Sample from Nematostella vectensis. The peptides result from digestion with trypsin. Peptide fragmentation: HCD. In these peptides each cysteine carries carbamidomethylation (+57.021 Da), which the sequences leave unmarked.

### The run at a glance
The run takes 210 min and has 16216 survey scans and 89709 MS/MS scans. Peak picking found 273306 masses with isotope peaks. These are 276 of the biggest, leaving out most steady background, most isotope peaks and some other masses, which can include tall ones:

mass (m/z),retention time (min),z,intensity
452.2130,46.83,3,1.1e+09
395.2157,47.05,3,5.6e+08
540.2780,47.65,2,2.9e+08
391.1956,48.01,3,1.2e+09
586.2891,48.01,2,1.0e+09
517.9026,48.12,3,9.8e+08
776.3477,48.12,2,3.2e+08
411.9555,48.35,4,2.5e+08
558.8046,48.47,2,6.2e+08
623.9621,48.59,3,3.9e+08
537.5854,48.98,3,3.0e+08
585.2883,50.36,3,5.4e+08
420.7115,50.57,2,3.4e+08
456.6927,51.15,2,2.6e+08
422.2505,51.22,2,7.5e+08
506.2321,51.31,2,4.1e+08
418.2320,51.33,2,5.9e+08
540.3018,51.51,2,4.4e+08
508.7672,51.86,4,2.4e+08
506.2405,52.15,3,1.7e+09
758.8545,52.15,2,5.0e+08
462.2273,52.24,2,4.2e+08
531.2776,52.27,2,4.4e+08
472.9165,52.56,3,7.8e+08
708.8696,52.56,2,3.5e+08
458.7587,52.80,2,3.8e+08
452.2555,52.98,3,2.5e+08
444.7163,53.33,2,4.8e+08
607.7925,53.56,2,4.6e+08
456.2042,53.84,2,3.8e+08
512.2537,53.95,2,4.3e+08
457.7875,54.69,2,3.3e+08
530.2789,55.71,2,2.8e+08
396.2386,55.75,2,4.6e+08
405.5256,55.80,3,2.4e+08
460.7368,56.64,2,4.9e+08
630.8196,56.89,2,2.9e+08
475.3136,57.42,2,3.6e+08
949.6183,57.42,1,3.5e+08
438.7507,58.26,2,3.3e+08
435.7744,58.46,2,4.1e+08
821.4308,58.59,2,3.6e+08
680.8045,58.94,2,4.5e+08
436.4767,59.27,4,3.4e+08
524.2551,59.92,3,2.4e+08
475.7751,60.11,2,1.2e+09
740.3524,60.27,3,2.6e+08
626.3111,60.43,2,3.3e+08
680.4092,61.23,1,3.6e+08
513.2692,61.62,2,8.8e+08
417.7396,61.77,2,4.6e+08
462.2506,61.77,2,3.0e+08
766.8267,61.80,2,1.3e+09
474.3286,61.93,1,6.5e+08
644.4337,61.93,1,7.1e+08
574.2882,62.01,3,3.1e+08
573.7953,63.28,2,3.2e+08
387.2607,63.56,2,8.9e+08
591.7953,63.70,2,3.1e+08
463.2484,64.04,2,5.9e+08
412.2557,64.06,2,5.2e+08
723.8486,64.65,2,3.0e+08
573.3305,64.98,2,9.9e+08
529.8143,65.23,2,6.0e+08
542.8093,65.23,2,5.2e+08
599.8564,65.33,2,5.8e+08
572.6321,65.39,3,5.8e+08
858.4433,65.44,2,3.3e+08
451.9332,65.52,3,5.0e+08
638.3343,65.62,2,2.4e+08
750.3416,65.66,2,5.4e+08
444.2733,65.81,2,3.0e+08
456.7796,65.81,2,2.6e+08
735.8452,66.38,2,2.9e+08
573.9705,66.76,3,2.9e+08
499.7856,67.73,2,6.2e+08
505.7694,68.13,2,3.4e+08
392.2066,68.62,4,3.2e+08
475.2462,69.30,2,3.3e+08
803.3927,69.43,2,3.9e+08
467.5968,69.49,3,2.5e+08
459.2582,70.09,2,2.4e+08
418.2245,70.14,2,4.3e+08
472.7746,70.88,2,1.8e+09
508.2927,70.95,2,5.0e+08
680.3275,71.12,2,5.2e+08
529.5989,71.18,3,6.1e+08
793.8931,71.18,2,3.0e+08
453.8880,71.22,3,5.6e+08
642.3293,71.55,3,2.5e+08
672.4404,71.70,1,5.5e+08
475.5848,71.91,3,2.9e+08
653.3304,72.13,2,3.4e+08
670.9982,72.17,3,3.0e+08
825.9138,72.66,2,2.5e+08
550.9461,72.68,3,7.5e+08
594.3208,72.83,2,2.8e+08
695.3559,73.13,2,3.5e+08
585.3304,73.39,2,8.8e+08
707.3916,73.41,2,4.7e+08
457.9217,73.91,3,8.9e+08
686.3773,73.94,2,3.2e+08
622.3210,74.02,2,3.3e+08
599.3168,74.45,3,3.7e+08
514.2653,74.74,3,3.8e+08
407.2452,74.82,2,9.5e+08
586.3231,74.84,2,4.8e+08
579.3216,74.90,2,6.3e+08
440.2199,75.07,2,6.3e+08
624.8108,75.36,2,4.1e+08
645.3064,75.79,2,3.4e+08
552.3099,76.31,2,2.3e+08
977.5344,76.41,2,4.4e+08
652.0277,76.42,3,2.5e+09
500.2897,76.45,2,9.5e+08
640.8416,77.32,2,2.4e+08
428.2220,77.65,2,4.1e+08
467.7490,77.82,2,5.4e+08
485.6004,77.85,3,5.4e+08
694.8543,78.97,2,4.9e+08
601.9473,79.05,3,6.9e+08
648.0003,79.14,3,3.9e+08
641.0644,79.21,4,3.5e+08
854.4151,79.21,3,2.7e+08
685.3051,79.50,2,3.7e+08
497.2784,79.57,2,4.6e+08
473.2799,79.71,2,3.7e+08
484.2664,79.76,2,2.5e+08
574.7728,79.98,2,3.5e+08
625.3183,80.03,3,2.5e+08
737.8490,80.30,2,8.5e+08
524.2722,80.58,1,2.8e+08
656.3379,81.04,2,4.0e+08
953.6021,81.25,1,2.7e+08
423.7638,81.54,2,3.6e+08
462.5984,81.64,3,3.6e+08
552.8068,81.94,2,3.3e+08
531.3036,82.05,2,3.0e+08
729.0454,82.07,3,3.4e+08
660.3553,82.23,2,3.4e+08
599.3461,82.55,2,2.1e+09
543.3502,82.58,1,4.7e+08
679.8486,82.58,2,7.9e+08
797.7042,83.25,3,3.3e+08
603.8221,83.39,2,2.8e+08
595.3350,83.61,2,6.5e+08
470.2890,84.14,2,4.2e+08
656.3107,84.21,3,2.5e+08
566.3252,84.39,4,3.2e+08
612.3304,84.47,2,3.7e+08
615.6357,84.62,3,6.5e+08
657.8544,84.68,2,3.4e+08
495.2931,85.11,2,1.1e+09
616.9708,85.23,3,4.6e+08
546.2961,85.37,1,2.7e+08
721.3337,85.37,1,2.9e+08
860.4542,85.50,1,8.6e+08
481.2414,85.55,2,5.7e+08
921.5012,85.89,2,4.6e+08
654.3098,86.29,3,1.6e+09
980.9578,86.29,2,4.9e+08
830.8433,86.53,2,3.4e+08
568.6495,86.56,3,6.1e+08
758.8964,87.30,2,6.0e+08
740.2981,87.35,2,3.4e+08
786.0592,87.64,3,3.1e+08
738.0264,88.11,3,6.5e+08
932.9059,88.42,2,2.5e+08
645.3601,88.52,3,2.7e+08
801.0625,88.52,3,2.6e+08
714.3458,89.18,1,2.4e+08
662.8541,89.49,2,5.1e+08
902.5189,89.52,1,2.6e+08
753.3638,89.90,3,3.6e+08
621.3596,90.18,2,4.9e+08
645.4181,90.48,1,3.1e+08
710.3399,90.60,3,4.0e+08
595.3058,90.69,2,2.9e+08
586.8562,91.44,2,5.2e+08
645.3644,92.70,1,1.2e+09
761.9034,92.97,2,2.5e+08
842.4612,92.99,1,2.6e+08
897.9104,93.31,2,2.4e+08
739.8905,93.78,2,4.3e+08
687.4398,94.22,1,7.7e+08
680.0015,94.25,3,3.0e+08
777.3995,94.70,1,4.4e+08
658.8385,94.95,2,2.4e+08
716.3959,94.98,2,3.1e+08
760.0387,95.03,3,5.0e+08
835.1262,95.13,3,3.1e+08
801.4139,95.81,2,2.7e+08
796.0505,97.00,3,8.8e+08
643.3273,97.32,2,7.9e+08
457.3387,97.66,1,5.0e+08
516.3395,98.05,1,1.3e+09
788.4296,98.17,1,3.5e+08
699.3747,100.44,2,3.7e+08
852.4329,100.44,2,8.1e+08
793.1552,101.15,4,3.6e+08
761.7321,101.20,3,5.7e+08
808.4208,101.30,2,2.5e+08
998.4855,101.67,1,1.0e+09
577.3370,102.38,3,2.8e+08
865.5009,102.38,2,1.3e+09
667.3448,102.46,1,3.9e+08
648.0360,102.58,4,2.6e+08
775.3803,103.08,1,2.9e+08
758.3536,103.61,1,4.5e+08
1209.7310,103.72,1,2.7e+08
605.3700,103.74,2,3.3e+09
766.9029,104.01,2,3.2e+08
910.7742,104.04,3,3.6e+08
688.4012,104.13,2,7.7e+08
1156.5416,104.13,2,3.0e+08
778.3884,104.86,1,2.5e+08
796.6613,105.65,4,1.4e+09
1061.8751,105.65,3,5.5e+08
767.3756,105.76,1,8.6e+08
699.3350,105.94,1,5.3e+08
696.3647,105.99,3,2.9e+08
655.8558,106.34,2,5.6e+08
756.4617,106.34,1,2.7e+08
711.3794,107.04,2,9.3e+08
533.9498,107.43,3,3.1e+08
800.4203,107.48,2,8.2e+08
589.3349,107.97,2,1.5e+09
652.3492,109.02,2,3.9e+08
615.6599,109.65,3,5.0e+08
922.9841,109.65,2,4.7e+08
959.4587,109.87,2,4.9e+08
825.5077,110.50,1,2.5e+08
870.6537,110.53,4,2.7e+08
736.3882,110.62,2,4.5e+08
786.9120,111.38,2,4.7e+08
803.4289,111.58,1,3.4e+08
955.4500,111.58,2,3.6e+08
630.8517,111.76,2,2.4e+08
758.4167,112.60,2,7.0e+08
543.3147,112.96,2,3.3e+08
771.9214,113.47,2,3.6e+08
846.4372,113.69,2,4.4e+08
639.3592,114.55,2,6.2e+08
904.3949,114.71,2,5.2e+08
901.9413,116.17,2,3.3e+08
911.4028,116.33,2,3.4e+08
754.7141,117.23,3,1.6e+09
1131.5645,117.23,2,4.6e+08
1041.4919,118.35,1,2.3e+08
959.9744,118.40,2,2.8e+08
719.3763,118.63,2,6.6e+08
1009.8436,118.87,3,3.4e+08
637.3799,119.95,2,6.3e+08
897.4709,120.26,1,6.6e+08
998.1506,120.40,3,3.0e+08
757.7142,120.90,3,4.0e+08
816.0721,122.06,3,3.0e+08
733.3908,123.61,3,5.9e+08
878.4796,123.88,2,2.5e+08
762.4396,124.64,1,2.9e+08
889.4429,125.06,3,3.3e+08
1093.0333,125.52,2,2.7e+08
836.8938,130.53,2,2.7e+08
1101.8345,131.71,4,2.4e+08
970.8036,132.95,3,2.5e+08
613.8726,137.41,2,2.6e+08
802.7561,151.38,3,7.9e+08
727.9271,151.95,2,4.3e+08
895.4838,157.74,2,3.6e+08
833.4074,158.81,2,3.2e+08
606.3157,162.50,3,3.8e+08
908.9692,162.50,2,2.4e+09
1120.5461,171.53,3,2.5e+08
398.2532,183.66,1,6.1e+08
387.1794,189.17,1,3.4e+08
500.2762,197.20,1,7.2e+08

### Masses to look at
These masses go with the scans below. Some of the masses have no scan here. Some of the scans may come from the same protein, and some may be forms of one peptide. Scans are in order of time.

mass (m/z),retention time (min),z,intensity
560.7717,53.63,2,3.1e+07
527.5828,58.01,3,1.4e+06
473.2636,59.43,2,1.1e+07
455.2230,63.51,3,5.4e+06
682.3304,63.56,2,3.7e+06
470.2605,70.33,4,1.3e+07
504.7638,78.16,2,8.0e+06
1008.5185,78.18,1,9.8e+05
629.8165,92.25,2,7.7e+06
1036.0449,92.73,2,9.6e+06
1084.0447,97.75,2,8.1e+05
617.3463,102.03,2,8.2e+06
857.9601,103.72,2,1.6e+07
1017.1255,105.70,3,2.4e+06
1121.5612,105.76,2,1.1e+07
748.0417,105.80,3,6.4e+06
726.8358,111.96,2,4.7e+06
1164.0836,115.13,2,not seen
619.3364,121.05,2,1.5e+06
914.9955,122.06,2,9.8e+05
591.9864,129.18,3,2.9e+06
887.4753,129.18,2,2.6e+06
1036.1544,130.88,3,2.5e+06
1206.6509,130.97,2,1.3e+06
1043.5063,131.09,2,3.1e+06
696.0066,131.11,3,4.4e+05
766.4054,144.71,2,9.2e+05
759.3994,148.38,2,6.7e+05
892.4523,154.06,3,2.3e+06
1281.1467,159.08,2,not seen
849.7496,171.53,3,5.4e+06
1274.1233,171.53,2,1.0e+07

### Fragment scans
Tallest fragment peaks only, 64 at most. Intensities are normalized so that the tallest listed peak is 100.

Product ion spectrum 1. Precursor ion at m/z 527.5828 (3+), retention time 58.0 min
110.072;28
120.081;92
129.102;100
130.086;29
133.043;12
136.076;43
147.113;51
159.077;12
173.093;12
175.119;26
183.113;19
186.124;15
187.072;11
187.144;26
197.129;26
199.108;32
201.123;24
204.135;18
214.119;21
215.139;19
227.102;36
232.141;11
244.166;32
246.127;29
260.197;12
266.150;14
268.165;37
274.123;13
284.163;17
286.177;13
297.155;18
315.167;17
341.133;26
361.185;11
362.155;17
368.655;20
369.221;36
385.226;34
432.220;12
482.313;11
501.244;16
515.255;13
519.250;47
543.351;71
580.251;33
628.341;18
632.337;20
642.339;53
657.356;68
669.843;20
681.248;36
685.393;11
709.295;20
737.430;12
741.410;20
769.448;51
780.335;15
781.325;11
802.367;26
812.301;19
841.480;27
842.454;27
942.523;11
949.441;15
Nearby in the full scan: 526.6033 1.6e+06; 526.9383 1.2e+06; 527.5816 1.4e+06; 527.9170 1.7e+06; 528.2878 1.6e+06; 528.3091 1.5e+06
Possible sequences:
  SHHMMGMPEPSVLK	90%
Protein: Bifunctional lysine-specific demethylase and histidyl-hydroxylase (NEMVEDRAFT_v1g216486, A7SRW4)
Identified fragments: 147.11 y1 | 260.20 y2 | 543.35 y5 | 769.45 y7 | 385.23 y7 2+ | 362.16 b3 | 341.13 b6 2+ | 812.30 b7 | 129.10 y1-H2O | 130.09 y1-NH3 | 215.14 y4-NH3 2+ | 110.07 Imm-H

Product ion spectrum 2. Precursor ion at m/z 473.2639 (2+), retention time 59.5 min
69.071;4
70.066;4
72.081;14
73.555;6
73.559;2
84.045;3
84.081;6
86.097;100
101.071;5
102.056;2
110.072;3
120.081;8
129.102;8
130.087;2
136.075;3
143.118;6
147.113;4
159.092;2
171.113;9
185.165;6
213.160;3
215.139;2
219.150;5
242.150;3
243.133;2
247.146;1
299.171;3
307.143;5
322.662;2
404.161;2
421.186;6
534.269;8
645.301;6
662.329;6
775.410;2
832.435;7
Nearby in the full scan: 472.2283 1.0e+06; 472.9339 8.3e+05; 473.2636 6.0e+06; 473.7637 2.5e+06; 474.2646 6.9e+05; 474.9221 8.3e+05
Possible sequences:
  IGIQLNCK	99%
Protein: Piwi1 (A0A286RTH9)
Identified fragments: 147.11 y1 | 307.14 y2 | 421.19 y3 | 534.27 y4 | 662.33 y5 | 775.41 y6 | 832.44 y7 | 171.11 b2 | 129.10 y1-H2O | 130.09 y1-NH3 | 404.16 y3-NH3 | 645.30 y5-NH3 | 143.12 a2 | 242.15 internal IQ | 299.17 internal GIQ | 84.05 Imm-Q-NH3 | 84.08 Imm-K-NH3 | 86.10 Imm-L/I | 101.07 Imm-Q

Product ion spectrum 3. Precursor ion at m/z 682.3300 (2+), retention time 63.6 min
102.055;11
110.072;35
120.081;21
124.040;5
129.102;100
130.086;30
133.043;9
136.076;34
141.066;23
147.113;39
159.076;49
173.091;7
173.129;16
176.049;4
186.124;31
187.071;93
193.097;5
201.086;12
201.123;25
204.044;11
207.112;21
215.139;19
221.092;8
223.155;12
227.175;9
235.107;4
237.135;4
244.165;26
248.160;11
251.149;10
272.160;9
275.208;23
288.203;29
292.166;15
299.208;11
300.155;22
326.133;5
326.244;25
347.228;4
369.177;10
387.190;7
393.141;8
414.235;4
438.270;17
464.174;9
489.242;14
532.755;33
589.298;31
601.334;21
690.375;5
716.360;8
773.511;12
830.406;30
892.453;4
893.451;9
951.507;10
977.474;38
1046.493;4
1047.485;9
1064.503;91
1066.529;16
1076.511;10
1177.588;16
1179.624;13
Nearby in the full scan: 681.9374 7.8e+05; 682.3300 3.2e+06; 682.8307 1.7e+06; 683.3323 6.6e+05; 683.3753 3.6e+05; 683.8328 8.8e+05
Possible sequences:
  GEISFNDYYKK	99%
Protein: Piwi1 (A0A286RTH9)
Identified fragments: 147.11 y1 | 275.21 y2 | 438.27 y3 | 601.33 y4 | 716.36 y5 | 830.41 y6 | 977.47 y7 | 489.24 y7 2+ | 1064.50 y8 | 532.76 y8 2+ | 1177.59 y9 | 589.30 y9 2+ | 187.07 b2 | 300.16 b3 | 387.19 b4 | 129.10 y1-H2O | 130.09 y1-NH3 | 1046.49 y8-H2O | 1047.49 y8-NH3 | 369.18 b4-H2O | 159.08 a2 | 272.16 a3 | 173.13 internal IS-CO | 201.12 internal IS | 207.11 internal SF-CO | 235.11 internal SF | 292.17 internal YK | 393.14 internal NDY | 464.17 internal SFND | 102.06 Imm-E | 120.08 Imm-F | 136.08 Imm-Y

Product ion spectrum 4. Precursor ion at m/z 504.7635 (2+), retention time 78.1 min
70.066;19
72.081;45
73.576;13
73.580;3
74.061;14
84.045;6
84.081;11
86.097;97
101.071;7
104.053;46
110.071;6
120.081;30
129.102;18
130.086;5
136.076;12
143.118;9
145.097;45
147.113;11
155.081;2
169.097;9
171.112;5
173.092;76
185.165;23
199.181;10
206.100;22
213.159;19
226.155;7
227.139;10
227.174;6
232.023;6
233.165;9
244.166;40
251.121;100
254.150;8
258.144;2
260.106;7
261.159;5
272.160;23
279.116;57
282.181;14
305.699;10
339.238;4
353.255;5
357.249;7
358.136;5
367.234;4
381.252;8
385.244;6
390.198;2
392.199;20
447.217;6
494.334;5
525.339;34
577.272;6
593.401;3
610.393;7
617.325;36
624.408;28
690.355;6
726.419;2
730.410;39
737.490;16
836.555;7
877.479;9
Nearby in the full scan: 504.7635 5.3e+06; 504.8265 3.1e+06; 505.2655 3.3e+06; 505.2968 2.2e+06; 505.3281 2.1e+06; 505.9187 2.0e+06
Possible sequences:
  MFLLGGNEK	99%
Protein: Uncharacterized protein (NEMVEDRAFT_v1g231809, A7RHG1)
Identified fragments: 147.11 y1 | 390.20 y3 | 447.22 y4 | 617.33 y6 | 730.41 y7 | 877.48 y8 | 279.12 b2 | 392.20 b3 | 129.10 y1-H2O | 130.09 y1-NH3 | 258.14 y2-H2O | 251.12 a2 | 143.12 internal LG-CO | 171.11 internal LG | 199.18 internal LL-CO | 227.17 internal LL | 233.17 internal FL-CO | 261.16 internal FL | 358.14 internal GGNE | 84.05 Imm-E-H2O | 84.08 Imm-K-NH3 | 86.10 Imm-L/I | 104.05 Imm-M | 120.08 Imm-F

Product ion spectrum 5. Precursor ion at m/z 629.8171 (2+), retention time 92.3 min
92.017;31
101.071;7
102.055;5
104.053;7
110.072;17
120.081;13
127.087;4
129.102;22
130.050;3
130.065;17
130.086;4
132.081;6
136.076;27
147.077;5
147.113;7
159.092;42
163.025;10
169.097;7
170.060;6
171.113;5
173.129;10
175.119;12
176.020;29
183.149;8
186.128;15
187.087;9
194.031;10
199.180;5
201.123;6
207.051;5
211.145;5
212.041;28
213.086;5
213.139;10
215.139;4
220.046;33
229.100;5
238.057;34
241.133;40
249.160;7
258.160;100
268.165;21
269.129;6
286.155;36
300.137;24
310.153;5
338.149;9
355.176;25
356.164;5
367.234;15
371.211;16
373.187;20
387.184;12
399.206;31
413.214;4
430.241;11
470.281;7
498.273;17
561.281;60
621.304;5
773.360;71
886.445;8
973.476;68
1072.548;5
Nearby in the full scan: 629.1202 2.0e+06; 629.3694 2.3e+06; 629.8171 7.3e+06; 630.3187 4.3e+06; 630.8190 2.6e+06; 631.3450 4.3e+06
Possible sequences:
  WVSLPDMPSAR	99%
Protein: Uncharacterized protein (NEMVEDRAFT_v1g231809, A7RHG1)
Identified fragments: 175.12 y1 | 430.24 y4 | 561.28 y5 | 773.36 y7 | 387.18 y7 2+ | 886.45 y8 | 973.48 y9 | 1072.55 y10 | 286.16 b2 | 373.19 b3 | 413.21 y4-NH3 | 355.18 b3-H2O | 258.16 a2 | 621.30 precursor-NH3 2+ | 173.13 internal SL-CO | 183.15 internal LP-CO | 201.12 internal SL | 211.15 internal LP | 213.09 internal PD | 229.10 internal MP | 104.05 Imm-M | 159.09 Imm-W

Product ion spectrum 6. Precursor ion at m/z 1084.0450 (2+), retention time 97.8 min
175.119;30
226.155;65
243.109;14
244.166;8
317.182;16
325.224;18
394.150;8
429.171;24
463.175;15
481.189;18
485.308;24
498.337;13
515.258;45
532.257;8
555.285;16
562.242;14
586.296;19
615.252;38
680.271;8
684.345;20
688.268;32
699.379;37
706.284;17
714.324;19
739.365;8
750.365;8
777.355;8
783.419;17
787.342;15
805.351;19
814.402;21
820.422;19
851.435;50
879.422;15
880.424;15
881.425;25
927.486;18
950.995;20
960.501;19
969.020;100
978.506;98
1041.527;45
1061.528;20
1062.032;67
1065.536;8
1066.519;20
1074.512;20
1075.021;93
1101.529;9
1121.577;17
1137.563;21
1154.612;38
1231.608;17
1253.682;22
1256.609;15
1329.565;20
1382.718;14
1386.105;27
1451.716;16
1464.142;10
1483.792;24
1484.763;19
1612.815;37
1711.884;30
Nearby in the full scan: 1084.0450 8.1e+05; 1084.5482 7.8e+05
Possible sequences:
  DDPKVETEVINLDLAPQDR	99%
Protein: Acid ceramidase (NEMVEDRAFT_v1g246414, A7SNP3)
Identified fragments: 175.12 y1 | 515.26 y4 | 586.30 y5 | 699.38 y6 | 814.40 y7 | 927.49 y8 | 1041.53 y9 | 1154.61 y10 | 1253.68 y11 | 1382.72 y12 | 1483.79 y13 | 1612.82 y14 | 1711.88 y15 | 969.02 y17 2+ | 555.29 b5 | 960.50 y17-NH3 2+ | 1075.02 precursor-H2O 2+ | 325.22 internal PKV

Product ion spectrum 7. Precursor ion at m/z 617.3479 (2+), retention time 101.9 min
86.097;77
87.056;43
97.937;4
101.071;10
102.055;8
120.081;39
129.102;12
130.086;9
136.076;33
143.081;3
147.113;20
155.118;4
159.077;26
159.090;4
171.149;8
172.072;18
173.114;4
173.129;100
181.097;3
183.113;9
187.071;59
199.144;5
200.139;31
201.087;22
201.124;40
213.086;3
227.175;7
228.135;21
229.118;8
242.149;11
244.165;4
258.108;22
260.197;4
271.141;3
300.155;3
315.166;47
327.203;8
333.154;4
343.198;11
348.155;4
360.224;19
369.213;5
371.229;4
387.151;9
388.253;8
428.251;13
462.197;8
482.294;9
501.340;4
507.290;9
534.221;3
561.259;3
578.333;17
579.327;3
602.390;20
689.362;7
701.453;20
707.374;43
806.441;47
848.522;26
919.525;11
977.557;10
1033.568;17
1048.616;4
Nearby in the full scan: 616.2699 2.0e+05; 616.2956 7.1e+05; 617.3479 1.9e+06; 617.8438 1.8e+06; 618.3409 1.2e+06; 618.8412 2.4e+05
Possible sequences:
  SLNLVEAFNVK	99%
Protein: Uncharacterized protein (NEMVEDRAFT_v1g231809, A7RHG1)
Identified fragments: 147.11 y1 | 360.22 y3 | 507.29 y4 | 578.33 y5 | 707.37 y6 | 806.44 y7 | 919.53 y8 | 1033.57 y9 | 201.12 b2 | 315.17 b3 | 428.25 b4 | 129.10 y1-H2O | 130.09 y1-NH3 | 343.20 y3-NH3 | 689.36 y6-H2O | 183.11 b2-H2O | 173.13 a2 | 200.14 internal LN-CO | 201.09 internal EA | 228.14 internal LN | 229.12 internal VE | 300.16 internal VEA | 327.20 internal NLV | 333.15 internal AFN | 348.16 internal EAF | 462.20 internal EAFN | 86.10 Imm-L/I | 87.06 Imm-N | 102.06 Imm-E | 120.08 Imm-F
Probable second peptide in the scan: DAAEFVTIQLK (2+, m/z 617.84): 187.07 b2 | 258.11 b3 | 260.20 y2 | 387.15 b4 | 388.25 y3 | 501.34 y4 | 534.22 b5 | 602.39 y5 | 701.45 y6 | 848.52 y7

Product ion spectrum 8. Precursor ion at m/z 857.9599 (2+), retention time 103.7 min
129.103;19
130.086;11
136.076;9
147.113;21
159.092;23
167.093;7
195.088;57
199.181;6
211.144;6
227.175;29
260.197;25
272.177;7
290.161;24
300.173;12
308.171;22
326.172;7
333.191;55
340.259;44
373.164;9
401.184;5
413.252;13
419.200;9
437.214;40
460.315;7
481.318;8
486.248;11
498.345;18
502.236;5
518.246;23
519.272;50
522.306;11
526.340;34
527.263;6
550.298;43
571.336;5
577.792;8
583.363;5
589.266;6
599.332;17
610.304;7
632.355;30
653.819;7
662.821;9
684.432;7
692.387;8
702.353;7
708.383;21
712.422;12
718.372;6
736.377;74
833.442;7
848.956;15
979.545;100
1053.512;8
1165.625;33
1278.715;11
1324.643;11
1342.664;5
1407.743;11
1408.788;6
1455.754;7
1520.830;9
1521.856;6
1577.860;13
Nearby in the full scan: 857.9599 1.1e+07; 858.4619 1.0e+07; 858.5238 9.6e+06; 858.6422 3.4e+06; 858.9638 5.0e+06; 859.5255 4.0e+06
Possible sequences:
  HGLELWPGYTTSILK	99%
Protein: Piwi1 (A0A286RTH9)
Identified fragments: 147.11 y1 | 260.20 y2 | 460.32 y4 | 979.55 y9 | 1165.63 y10 | 1278.72 y11 | 1407.74 y12 | 1520.83 y13 | 1577.86 y14 | 195.09 b2 | 308.17 b3 | 437.21 b4 | 550.30 b5 | 736.38 b6 | 833.44 b7 | 1053.51 b9 | 527.26 b9 2+ | 577.79 b10 2+ | 1342.66 b12 | 129.10 y1-H2O | 130.09 y1-NH3 | 290.16 b3-H2O | 419.20 b4-H2O | 718.37 b6-H2O | 518.25 b9-H2O 2+ | 1324.64 b12-H2O | 662.82 b12-H2O 2+ | 167.09 a2 | 522.31 a5 | 708.38 a6 | 848.96 precursor-H2O 2+ | 199.18 internal IL-CO | 227.18 internal IL | 272.18 internal LW-CO | 300.17 internal LW | 136.08 Imm-Y | 159.09 Imm-W

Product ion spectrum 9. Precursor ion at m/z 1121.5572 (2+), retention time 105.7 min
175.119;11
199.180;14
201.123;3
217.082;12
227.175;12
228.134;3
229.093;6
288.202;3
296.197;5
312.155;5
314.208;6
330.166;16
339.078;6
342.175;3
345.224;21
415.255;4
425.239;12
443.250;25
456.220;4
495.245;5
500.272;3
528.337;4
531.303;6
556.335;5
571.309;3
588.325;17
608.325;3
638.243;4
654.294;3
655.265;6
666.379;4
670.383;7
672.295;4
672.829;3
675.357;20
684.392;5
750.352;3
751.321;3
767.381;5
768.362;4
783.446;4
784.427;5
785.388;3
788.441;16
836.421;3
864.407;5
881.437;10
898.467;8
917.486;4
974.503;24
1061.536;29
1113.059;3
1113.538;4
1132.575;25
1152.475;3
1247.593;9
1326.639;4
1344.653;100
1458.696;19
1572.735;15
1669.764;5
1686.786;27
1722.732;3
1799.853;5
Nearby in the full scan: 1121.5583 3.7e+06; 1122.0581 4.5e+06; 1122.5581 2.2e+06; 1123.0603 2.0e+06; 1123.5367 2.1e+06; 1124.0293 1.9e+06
Possible sequences:
  LISEINNNPDASGELSGWGLR	99%
Protein: Piwi1 (A0A286RTH9)
Identified fragments: 175.12 y1 | 288.20 y2 | 345.22 y3 | 531.30 y4 | 588.33 y5 | 675.36 y6 | 788.44 y7 | 917.49 y8 | 974.50 y9 | 1061.54 y10 | 1132.58 y11 | 1247.59 y12 | 1344.65 y13 | 672.83 y13 2+ | 1458.70 y14 | 1572.74 y15 | 1686.79 y16 | 1799.85 y17 | 227.18 b2 | 314.21 b3 | 443.25 b4 | 556.34 b5 | 670.38 b6 | 784.43 b7 | 898.47 b8 | 1326.64 y13-H2O | 1669.76 y16-NH3 | 296.20 b3-H2O | 425.24 b4-H2O | 881.44 b8-NH3 | 199.18 a2 | 415.26 a4 | 528.34 a5 | 201.12 internal IS | 217.08 internal SE | 228.13 internal IN | 229.09 internal NN | 312.16 internal ISE-H2O | 330.17 internal ISE | 342.18 internal INN | 456.22 internal INNN

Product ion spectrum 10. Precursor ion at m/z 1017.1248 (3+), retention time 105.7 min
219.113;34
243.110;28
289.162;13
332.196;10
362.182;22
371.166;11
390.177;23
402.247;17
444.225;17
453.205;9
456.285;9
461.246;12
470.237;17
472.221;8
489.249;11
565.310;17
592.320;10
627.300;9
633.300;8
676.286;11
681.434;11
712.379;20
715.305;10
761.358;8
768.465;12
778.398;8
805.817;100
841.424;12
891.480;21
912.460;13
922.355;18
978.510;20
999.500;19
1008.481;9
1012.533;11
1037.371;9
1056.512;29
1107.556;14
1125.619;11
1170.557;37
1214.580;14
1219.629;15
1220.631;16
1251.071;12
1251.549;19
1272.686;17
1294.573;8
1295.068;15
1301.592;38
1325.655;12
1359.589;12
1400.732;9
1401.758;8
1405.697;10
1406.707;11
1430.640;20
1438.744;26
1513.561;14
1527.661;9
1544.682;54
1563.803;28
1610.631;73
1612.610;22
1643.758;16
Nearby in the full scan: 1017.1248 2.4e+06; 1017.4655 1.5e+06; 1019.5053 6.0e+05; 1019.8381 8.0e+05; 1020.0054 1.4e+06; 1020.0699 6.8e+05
Possible sequences:
  FAIESPTTPIHMIPPDTYDMDENEER with an M+1 precursor	90%
Protein: Calponin-homology (CH) domain-containing protein (NEMVEDRAFT_v1g207272, A7S5V6)
Identified fragments: 676.29 y5 | 922.36 y7 | 1037.37 y8 | 1513.56 y12 | 1610.63 y13 | 805.82 y13 2+ | 1251.07 y21 2+ | 1294.57 y22 2+ | 219.11 b2 | 332.20 b3 | 461.25 b4 | 1325.66 b12 | 1438.74 b13 | 1251.55 b22 2+ | 1295.07 y22 2+ M+1

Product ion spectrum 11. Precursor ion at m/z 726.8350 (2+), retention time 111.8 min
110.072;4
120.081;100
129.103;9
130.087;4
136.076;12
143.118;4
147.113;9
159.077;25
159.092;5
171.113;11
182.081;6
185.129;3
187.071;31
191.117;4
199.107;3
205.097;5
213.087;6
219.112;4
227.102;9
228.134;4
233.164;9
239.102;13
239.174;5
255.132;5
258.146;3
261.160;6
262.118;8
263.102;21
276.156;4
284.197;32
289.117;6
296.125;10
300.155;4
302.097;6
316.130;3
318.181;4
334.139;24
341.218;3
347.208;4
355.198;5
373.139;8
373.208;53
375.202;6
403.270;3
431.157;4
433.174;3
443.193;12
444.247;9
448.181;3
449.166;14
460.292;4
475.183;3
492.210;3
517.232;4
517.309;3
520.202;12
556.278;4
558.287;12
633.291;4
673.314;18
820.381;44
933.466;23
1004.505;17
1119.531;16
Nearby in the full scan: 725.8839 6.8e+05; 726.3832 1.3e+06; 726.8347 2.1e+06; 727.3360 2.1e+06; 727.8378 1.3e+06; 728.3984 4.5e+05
Possible sequences:
  DAFDALFDNAPEK	99%
Protein: Calponin-homology (CH) domain-containing protein (NEMVEDRAFT_v1g207272, A7S5V6)
Identified fragments: 147.11 y1 | 276.16 y2 | 373.21 y3 | 444.25 y4 | 558.29 y5 | 673.31 y6 | 820.38 y7 | 933.47 y8 | 1004.51 y9 | 1119.53 y10 | 187.07 b2 | 334.14 b3 | 449.17 b4 | 520.20 b5 | 633.29 b6 | 129.10 y1-H2O | 130.09 y1-NH3 | 258.15 y2-H2O | 355.20 y3-H2O | 316.13 b3-H2O | 431.16 b4-H2O | 159.08 a2 | 492.21 a5 | 185.13 internal AL | 191.12 internal AF-CO | 199.11 internal PE-CO | 219.11 internal AF | 227.10 internal PE | 233.16 internal LF-CO | 261.16 internal LF | 263.10 internal FD | 300.16 internal DAL | 448.18 internal FDNA | 120.08 Imm-F

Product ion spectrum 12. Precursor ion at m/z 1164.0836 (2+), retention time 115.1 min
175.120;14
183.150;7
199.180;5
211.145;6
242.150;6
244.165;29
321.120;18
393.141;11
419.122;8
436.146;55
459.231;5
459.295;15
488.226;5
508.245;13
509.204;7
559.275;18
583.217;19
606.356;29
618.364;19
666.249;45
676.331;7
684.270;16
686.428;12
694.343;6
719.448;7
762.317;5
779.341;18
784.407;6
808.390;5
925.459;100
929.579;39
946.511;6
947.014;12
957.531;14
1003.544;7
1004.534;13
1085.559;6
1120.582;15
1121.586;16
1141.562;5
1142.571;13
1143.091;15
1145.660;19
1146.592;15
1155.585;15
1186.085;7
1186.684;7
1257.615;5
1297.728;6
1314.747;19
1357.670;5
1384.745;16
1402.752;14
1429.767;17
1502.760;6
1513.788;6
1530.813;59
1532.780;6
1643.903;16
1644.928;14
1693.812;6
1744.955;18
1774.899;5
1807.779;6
Possible sequences:
  [Carbamyl]-NYDFTITDQEQPLLFSKPK	90%
Protein: Piwi1 (A0A286RTH9)
Identified fragments: 244.17 y2 | 459.30 y4 | 606.36 y5 | 719.45 y6 | 929.58 y8 | 1186.68 y10 | 1314.75 y11 | 1429.77 y12 | 1530.81 y13 | 1643.90 y14 | 1744.96 y15 | 946.51 y16 2+ | 1085.56 y18 2+ | 321.12 b2 | 436.15 b3 | 583.22 b4 | 684.27 b5 | 1297.73 y11-NH3 | 1513.79 y13-NH3 | 419.12 b3-NH3 | 666.25 b5-H2O | 779.34 b6-H2O | 1155.59 precursor-NH3 2+ | 183.15 internal PL-CO | 211.15 internal PL | 686.43 internal PLLFSK | 947.01 y16 2+ M+1

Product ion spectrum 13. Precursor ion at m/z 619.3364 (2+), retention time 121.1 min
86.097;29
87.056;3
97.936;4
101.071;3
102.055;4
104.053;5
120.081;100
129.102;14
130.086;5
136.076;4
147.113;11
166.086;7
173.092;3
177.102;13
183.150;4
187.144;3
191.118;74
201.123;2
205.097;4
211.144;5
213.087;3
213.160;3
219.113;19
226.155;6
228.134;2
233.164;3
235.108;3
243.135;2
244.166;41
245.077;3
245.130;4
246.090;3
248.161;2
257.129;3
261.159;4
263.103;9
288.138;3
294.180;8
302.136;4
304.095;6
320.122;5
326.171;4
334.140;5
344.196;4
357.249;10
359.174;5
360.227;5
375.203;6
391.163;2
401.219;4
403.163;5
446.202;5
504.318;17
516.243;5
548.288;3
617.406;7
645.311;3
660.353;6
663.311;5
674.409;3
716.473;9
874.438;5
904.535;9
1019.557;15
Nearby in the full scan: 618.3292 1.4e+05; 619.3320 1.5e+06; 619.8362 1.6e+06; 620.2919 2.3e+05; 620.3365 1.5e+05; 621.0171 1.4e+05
Possible sequences:
  AFDGMVLFLPK	99%
Protein: Piwi1 (A0A286RTH9)
Identified fragments: 147.11 y1 | 244.17 y2 | 357.25 y3 | 504.32 y4 | 617.41 y5 | 716.47 y6 | 904.54 y8 | 1019.56 y9 | 219.11 b2 | 334.14 b3 | 391.16 b4 | 129.10 y1-H2O | 130.09 y1-NH3 | 226.16 y2-H2O | 191.12 a2 | 183.15 internal LP-CO | 211.14 internal LP | 213.16 internal VL | 233.16 internal LF-CO | 235.11 internal FD-CO | 261.16 internal LF | 263.10 internal FD | 288.14 internal GMV | 304.10 internal DGM | 320.12 internal FDG | 360.23 internal VLF | 401.22 internal GMVL | 403.16 internal DGMV | 86.10 Imm-L/I | 104.05 Imm-M | 120.08 Imm-F

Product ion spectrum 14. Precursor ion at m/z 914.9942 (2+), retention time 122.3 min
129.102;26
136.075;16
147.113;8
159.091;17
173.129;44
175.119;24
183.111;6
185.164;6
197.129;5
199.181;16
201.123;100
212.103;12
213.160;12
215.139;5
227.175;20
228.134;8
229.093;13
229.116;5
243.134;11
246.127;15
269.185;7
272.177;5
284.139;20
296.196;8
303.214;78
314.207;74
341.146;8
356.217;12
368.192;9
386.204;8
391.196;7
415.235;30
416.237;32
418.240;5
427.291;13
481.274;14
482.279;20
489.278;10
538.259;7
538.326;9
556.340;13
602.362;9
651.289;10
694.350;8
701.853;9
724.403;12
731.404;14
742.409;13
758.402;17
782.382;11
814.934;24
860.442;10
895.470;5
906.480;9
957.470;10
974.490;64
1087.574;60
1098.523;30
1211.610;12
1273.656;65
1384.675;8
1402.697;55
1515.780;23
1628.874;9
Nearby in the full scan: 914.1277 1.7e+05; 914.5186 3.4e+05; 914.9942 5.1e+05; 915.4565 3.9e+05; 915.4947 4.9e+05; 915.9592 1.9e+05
Possible sequences:
  TVLLEWINEELADKR	99%
Protein: Calponin-homology (CH) domain-containing protein (NEMVEDRAFT_v1g207272, A7S5V6)
Identified fragments: 175.12 y1 | 303.21 y2 | 418.24 y3 | 489.28 y4 | 602.36 y5 | 731.40 y6 | 860.44 y7 | 974.49 y8 | 1087.57 y9 | 1273.66 y10 | 1402.70 y11 | 701.85 y11 2+ | 1515.78 y12 | 1628.87 y13 | 814.93 y13 2+ | 201.12 b2 | 314.21 b3 | 427.29 b4 | 742.41 b6 | 957.47 y8-NH3 | 1384.68 y11-H2O | 183.11 b2-H2O | 296.20 b3-H2O | 538.33 b5-H2O | 724.40 b6-H2O | 173.13 a2 | 906.48 precursor-NH3 2+ | 185.16 internal VL-CO | 199.18 internal LL-CO | 213.16 internal VL | 215.14 internal LE-CO | 227.18 internal LL | 228.13 internal IN | 243.13 internal LE | 356.22 internal LLE | 159.09 Imm-W

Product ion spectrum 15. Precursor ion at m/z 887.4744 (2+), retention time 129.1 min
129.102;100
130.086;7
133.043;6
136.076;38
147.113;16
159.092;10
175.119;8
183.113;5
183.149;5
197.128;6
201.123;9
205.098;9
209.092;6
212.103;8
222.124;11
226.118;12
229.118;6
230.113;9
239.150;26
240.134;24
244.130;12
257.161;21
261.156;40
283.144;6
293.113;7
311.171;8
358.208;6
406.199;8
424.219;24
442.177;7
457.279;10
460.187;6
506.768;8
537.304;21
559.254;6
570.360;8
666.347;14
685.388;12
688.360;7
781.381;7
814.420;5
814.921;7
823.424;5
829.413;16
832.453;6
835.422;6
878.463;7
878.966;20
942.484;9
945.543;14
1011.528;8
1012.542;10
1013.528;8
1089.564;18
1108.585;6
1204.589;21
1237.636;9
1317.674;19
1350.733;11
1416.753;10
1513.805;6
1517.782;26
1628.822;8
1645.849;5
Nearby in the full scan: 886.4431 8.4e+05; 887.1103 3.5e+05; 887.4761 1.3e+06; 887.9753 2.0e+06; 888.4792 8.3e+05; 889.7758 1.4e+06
Possible sequences:
  KQTVLDFLYELYNK	99%
Protein: Piwi1 (A0A286RTH9)
Identified fragments: 147.11 y1 | 261.16 y2 | 424.22 y3 | 537.30 y4 | 666.35 y5 | 829.41 y6 | 942.48 y7 | 1089.56 y8 | 1204.59 y9 | 1317.67 y10 | 1416.75 y11 | 1517.78 y12 | 1645.85 y13 | 823.42 y13 2+ | 257.16 b2 | 358.21 b3 | 457.28 b4 | 570.36 b5 | 685.39 b6 | 832.45 b7 | 945.54 b8 | 1237.64 b10 | 1350.73 b11 | 1513.81 b12 | 814.42 b13 2+ | 129.10 y1-H2O | 130.09 y1-NH3 | 244.13 y2-NH3 | 1628.82 y13-NH3 | 814.92 y13-NH3 2+ | 239.15 b2-H2O | 240.13 b2-NH3 | 878.46 precursor-H2O 2+ | 878.97 precursor-NH3 2+ | 183.11 internal TV-H2O | 201.12 internal TV | 212.10 internal QT-H2O | 229.12 internal LD | 230.11 internal QT | 293.11 internal YE | 406.20 internal LYE | 136.08 Imm-Y

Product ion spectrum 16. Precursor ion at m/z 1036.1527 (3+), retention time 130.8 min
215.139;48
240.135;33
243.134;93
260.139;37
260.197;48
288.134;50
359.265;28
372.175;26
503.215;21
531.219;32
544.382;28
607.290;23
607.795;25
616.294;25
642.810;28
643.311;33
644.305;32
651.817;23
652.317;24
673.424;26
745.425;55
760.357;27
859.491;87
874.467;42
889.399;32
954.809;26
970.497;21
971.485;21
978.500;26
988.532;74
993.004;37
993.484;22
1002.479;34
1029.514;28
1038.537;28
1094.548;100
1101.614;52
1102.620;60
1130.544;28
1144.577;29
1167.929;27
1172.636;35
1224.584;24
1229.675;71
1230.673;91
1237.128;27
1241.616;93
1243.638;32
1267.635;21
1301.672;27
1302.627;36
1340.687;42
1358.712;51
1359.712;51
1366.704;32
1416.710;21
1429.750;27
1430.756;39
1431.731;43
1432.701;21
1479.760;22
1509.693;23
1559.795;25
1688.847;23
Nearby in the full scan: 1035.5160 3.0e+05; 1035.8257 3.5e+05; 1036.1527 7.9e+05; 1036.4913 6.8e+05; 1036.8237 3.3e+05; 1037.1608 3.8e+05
Possible sequences:
  TWQDIFDGKSDTN[Deamidated]WAVFGYEGNTNVLK	80%
  TWQDIFDGKSDTNWAVFGYEGNTNVLK with an M+1 precursor	5%
The extra dalton could be deamidation or an isotope peak.
Protein: ADF-H domain-containing protein (NEMVEDRAFT_v1g223980, A7T8Z0)
Identified fragments (first sequence): 260.20 y2 | 359.27 y3 | 745.43 y7 | 874.47 y8 | 1094.55 y10 | 1241.62 y11 | 1340.69 y12 | 288.13 b2 | 531.22 b4 | 644.31 b5 | 1224.58 y11-NH3 | 260.14 a2

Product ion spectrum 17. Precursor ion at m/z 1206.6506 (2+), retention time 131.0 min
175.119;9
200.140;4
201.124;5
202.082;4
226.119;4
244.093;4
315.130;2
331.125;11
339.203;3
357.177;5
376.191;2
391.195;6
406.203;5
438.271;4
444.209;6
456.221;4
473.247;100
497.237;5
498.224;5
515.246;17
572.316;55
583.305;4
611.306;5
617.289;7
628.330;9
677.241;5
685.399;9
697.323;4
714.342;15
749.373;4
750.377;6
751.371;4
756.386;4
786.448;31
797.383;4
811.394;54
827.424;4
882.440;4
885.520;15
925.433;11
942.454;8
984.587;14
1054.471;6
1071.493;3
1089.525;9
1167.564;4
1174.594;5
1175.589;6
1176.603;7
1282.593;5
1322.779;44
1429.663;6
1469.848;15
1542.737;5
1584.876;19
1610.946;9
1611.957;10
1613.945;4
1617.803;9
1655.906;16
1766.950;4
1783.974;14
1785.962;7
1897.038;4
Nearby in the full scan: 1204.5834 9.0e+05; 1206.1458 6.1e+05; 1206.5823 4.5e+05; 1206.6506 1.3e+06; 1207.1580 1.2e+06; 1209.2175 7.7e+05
Possible sequences:
  ALSNEIQADFPQIVVTIVPSNR with an M+1 precursor	99%
Protein: Piwi1 (A0A286RTH9)
Identified fragments: 175.12 y1 | 376.19 y3 | 473.25 y4 | 572.32 y5 | 685.40 y6 | 786.45 y7 | 885.52 y8 | 984.59 y9 | 1322.78 y12 | 1469.85 y13 | 1584.88 y14 | 1655.91 y15 | 1783.97 y16 | 515.25 b5 | 628.33 b6 | 756.39 b7 | 827.42 b8 | 942.45 b9 | 1089.53 b10 | 456.22 y4-NH3 | 1766.95 y16-NH3 | 497.24 b5-H2O | 498.22 b5-NH3 | 611.31 b6-NH3 | 925.43 b9-NH3 | 201.12 internal LS | 202.08 internal SN | 226.12 internal PQ | 244.09 internal NE | 315.13 internal QAD | 331.13 internal SNE | 339.20 internal PQI | 357.18 internal NEI | 438.27 internal PQIV | 444.21 internal LSNE

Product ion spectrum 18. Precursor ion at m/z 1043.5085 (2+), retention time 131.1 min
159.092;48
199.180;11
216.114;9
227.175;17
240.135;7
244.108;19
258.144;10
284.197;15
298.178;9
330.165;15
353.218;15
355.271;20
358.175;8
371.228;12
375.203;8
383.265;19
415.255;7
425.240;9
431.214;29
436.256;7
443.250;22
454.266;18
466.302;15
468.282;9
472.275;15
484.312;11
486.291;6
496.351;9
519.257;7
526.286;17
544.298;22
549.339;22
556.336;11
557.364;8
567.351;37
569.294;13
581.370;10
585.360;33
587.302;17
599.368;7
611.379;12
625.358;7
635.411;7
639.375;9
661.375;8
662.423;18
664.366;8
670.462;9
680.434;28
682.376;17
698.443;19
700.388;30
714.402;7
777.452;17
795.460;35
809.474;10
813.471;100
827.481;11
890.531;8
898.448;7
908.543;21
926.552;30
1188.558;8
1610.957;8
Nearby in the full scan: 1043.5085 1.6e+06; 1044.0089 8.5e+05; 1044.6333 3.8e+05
Against scan 9, the neutral mass is about 156.10 Da lighter. Recurring here: scan 9's b2, b4, b5 and b8. Moved by the same mass: scan 9's y4 to 375.20 (y3 here), y6 to 519.26 (y5 here), y13 to 1188.56 (y12 here).
Possible sequences:
  LISEINNNPDASGELSGWGL	90%
Protein: Piwi1 (A0A286RTH9)
Identified fragments: 375.20 y3 | 519.26 y5 | 1188.56 y12 | 227.18 b2 | 443.25 b4 | 556.34 b5 | 898.45 b8 | 425.24 b4-H2O | 199.18 a2 | 415.26 a4 | 159.09 Imm-W

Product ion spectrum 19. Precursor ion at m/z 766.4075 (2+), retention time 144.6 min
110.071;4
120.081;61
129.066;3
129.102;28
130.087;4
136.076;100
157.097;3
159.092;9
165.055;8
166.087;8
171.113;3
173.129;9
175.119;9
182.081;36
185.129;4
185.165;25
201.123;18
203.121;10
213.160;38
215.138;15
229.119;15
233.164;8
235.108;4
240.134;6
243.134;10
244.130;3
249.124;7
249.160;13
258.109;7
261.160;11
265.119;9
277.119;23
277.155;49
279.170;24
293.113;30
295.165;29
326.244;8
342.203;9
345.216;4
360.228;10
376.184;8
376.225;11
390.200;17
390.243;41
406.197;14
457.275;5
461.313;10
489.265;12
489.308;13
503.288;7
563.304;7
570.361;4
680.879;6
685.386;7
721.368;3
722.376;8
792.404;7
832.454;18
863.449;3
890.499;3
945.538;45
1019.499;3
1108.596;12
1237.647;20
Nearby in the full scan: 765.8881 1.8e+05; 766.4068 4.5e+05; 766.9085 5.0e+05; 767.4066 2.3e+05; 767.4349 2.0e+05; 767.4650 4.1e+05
Compared with scan 15, this peptide measures about 242.13 Da lighter. Shared peaks include scan 15's b4, b5, b6, b7, b8 and b10. Moved by the same mass: that scan's b11 to 1108.60 (b9 here), y3 to 182.08 (y1 here), y4 to 295.17 (y2 here).
Possible sequences:
  KQTVLDFLYELY	99%
Protein: Piwi1 (A0A286RTH9)
Identified fragments: 182.08 y1 | 295.17 y2 | 457.28 b4 | 570.36 b5 | 685.39 b6 | 832.45 b7 | 945.54 b8 | 1108.60 b9 | 1237.65 b10 | 277.16 y2-H2O | 406.20 y3-H2O | 240.13 b2-NH3 | 376.18 internal LDF | 120.08 Imm-F | 136.08 Imm-Y

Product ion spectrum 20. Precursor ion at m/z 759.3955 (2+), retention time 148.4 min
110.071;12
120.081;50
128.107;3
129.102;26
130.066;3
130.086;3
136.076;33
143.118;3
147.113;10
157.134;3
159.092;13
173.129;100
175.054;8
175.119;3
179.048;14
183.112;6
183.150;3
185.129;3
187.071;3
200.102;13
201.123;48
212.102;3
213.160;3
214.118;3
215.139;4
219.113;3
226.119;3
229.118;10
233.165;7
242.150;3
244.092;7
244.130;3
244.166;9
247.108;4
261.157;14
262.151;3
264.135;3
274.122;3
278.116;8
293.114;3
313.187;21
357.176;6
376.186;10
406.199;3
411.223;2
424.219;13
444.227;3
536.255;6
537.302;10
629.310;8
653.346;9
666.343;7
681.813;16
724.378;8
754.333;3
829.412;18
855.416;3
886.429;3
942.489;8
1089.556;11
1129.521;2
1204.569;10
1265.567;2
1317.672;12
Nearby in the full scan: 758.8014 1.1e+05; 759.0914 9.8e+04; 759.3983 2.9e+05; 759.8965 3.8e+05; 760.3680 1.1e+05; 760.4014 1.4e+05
Relative to scan 15, this peptide measures about 256.16 Da lighter. The peaks in common include that scan's y3, y4, y5, y6, y7, y8, y9 and y10. Shifted by that mass: that scan's b4 to 201.12 (b2 here).
Possible sequences:
  TVLDFLYELYNK	99%
Protein: Piwi1 (A0A286RTH9)
Identified fragments: 147.11 y1 | 261.16 y2 | 424.22 y3 | 537.30 y4 | 666.34 y5 | 829.41 y6 | 942.49 y7 | 1089.56 y8 | 1204.57 y9 | 1317.67 y10 | 201.12 b2 | 129.10 y1-H2O | 130.09 y1-NH3 | 244.13 y2-NH3 | 406.20 y6-H2O 2+ | 183.11 b2-H2O | 411.22 b4-H2O | 173.13 a2 | 213.16 internal VL | 229.12 internal LD | 278.12 internal YN | 293.11 internal YE | 376.19 internal LDF | 120.08 Imm-F | 136.08 Imm-Y

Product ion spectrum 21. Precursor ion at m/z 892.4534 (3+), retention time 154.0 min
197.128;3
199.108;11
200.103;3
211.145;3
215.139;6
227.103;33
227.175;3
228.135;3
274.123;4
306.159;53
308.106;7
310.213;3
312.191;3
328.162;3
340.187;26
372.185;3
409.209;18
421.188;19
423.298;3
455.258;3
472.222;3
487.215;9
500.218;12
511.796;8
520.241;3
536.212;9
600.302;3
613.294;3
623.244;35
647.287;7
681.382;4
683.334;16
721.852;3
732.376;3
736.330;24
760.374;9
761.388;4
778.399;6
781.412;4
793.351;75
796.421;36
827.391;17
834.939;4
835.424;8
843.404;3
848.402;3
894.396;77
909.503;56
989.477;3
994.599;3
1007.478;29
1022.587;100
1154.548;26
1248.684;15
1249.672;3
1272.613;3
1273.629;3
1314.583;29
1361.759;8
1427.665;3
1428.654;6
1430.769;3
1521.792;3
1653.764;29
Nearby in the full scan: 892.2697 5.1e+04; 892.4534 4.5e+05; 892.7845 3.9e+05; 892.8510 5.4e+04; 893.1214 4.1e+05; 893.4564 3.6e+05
Possible sequences:
  KGADDPVLLLPELCFLTGLSDDMR	99%
Protein: Piwi1 (A0A286RTH9)
Identified fragments: 306.16 y2 | 421.19 y3 | 536.21 y4 | 623.24 y5 | 736.33 y6 | 793.35 y7 | 894.40 y8 | 1007.48 y9 | 1154.55 y10 | 1314.58 y11 | 1427.67 y12 | 1653.76 y14 | 827.39 y14 2+ | 372.19 b4 | 487.22 b5 | 683.33 b7 | 796.42 b8 | 909.50 b9 | 455.26 b9 2+ | 1022.59 b10 | 511.80 b10 2+ | 1248.68 b12 | 1361.76 b13 | 681.38 b13 2+ | 1521.79 b14 | 834.94 b15 2+ | 989.48 y9-H2O | 778.40 b8-H2O | 994.60 a10 | 197.13 internal PV | 199.11 internal PE-CO | 211.15 internal LP | 215.14 internal LT | 227.10 internal PE | 227.18 internal LL | 274.12 internal LC | 308.11 internal CF | 310.21 internal PVL | 340.19 internal LPE | 423.30 internal PVLL | 500.22 internal PELC | 647.29 internal PELCF | 760.37 internal PELCFL

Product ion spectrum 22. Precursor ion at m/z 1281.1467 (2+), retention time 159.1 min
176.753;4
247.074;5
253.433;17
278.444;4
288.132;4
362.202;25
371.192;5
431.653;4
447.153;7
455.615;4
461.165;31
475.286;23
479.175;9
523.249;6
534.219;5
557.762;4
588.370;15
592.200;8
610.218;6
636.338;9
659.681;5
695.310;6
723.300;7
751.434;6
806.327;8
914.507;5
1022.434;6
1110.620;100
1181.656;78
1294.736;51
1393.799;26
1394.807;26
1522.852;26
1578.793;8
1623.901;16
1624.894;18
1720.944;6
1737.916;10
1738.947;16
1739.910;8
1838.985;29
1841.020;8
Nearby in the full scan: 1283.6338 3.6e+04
Possible sequences:
  EAYDMLTNTEVLAPVYYILGGTK	99%
Protein: Acid ceramidase (NEMVEDRAFT_v1g246414, A7SNP3)
Identified fragments: 362.20 y4 | 475.29 y5 | 588.37 y6 | 751.43 y7 | 914.51 y8 | 1110.62 y10 | 1181.66 y11 | 1294.74 y12 | 1393.80 y13 | 1522.85 y14 | 1623.90 y15 | 1737.92 y16 | 1838.99 y17 | 479.18 b4 | 610.22 b5 | 723.30 b6 | 461.17 b4-H2O | 592.20 b5-H2O | 806.33 b7-H2O | 695.31 a6 | 247.07 internal DM | 636.34 internal PVYYI | 1394.81 y13 M+1 | 1624.89 y15 M+1

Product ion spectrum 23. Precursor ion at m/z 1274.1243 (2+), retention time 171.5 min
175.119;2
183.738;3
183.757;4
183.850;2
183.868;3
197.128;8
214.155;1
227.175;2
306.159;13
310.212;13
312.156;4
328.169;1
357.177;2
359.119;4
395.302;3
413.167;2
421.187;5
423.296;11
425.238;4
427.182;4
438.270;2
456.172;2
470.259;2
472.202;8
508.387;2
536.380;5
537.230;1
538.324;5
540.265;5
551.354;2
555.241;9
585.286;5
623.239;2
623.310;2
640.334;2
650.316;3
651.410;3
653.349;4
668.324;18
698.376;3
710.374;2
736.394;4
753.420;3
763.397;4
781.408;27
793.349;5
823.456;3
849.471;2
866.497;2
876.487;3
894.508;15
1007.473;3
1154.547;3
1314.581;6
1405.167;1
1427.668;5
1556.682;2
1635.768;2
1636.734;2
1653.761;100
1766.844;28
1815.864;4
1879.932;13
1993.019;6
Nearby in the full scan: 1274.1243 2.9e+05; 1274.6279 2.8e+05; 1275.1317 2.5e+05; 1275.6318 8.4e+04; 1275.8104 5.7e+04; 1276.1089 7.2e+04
Compared with scan 21, the neutral mass is about 128.10 Da lighter. Shared peaks include scan 21's y3, y5, y7, y9, y10, y11, y12 and y14. Moved by the same mass: scan 21's b5 to 359.12 (b4 here), b7 to 555.24 (b6 here), b8 to 668.32 (b7 here), b9 to 781.41 (b8 here).
Possible sequences:
  GADDPVLLLPELCFLTGLSDDMR	99%
Protein: Piwi1 (A0A286RTH9)
Identified fragments: 175.12 y1 | 306.16 y2 | 421.19 y3 | 623.24 y5 | 793.35 y7 | 1007.47 y9 | 1154.55 y10 | 1314.58 y11 | 1427.67 y12 | 1653.76 y14 | 1766.84 y15 | 1879.93 y16 | 1993.02 y17 | 359.12 b4 | 456.17 b5 | 555.24 b6 | 668.32 b7 | 781.41 b8 | 1636.73 y14-NH3 | 537.23 b6-H2O | 650.32 b7-H2O | 763.40 b8-H2O | 876.49 b9-H2O | 640.33 a7 | 197.13 internal PV | 227.18 internal LL | 310.21 internal PVL | 312.16 internal DPV | 423.30 internal PVLL | 425.24 internal DPVL | 427.18 internal DDPV | 536.38 internal PVLLL

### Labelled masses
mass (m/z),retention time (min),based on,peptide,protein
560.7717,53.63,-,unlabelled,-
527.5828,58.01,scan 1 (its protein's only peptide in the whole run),SHHMMGMPEPSVLK,Bifunctional lysine-specific demethylase and histidyl-hydroxylase (A7SRW4) (rests on one peptide)
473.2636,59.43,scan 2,IGIQLNCK,Piwi1 (A0A286RTH9)
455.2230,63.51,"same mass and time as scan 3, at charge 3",GEISFNDYYKK,Piwi1 (A0A286RTH9)
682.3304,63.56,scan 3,GEISFNDYYKK,Piwi1 (A0A286RTH9)
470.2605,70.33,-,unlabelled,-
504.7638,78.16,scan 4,MFLLGGNEK,Uncharacterized protein (A7RHG1)
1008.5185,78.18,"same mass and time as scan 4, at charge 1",MFLLGGNEK,Uncharacterized protein (A7RHG1)
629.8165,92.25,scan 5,WVSLPDMPSAR,Uncharacterized protein (A7RHG1)
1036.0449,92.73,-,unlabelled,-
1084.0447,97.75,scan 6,DDPKVETEVINLDLAPQDR,Acid ceramidase (A7SNP3)
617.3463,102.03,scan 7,SLNLVEAFNVK,Uncharacterized protein (A7RHG1)
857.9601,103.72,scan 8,HGLELWPGYTTSILK,Piwi1 (A0A286RTH9)
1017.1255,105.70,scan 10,FAIESPTTPIHMIPPDTYDMDENEER with an M+1 precursor,Calponin-homology (CH) domain-containing protein (A7S5V6)
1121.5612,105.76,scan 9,LISEINNNPDASGELSGWGLR,Piwi1 (A0A286RTH9)
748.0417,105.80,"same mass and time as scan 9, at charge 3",LISEINNNPDASGELSGWGLR,Piwi1 (A0A286RTH9)
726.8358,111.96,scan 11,DAFDALFDNAPEK,Calponin-homology (CH) domain-containing protein (A7S5V6)
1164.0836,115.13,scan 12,[Carbamyl]-NYDFTITDQEQPLLFSKPK,Piwi1 (A0A286RTH9)
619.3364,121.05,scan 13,AFDGMVLFLPK,Piwi1 (A0A286RTH9)
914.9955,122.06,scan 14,TVLLEWINEELADKR,Calponin-homology (CH) domain-containing protein (A7S5V6)
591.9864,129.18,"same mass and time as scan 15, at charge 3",KQTVLDFLYELYNK,Piwi1 (A0A286RTH9)
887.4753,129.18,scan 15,KQTVLDFLYELYNK,Piwi1 (A0A286RTH9)
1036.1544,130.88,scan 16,TWQDIFDGKSDTN[Deamidated]WAVFGYEGNTNVLK (uncertain),ADF-H domain-containing protein (A7T8Z0)
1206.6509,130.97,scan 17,ALSNEIQADFPQIVVTIVPSNR with an M+1 precursor,Piwi1 (A0A286RTH9)
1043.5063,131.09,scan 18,LISEINNNPDASGELSGWGL,Piwi1 (A0A286RTH9)
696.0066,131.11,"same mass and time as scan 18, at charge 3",LISEINNNPDASGELSGWGL,Piwi1 (A0A286RTH9)
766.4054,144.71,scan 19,KQTVLDFLYELY,Piwi1 (A0A286RTH9)
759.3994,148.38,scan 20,TVLDFLYELYNK,Piwi1 (A0A286RTH9)
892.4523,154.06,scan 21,KGADDPVLLLPELCFLTGLSDDMR,Piwi1 (A0A286RTH9)
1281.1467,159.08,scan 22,EAYDMLTNTEVLAPVYYILGGTK,Acid ceramidase (A7SNP3)
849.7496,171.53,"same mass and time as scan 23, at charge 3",GADDPVLLLPELCFLTGLSDDMR,Piwi1 (A0A286RTH9)
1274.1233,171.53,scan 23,GADDPVLLLPELCFLTGLSDDMR,Piwi1 (A0A286RTH9)

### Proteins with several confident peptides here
- Scans 2, 3, 8, 9, 12, 13, 15, 17, 18, 19, 20, 21 and 23: 13 peptides of Piwi1 (A0A286RTH9). These scans cover residues 162-172, 248-262, 280-293, 342-371, 382-405, 432-452, 553-574 and 614-621 of its 876 residues.
- Scans 4, 5 and 7: 3 peptides of Uncharacterized protein (NEMVEDRAFT_v1g231809, A7RHG1). These scans cover residues 134-144, 167-177 and 251-259 of its 299 residues.
- Scans 6 and 22: 2 peptides of Acid ceramidase (NEMVEDRAFT_v1g246414, A7SNP3). These scans cover residues 54-72 and 275-297 of its 405 residues.
- Scans 10, 11 and 14: 3 peptides of Calponin-homology (CH) domain-containing protein (NEMVEDRAFT_v1g207272, A7S5V6). These scans cover residues 57-82, 100-114 and 192-204 of its 315 residues.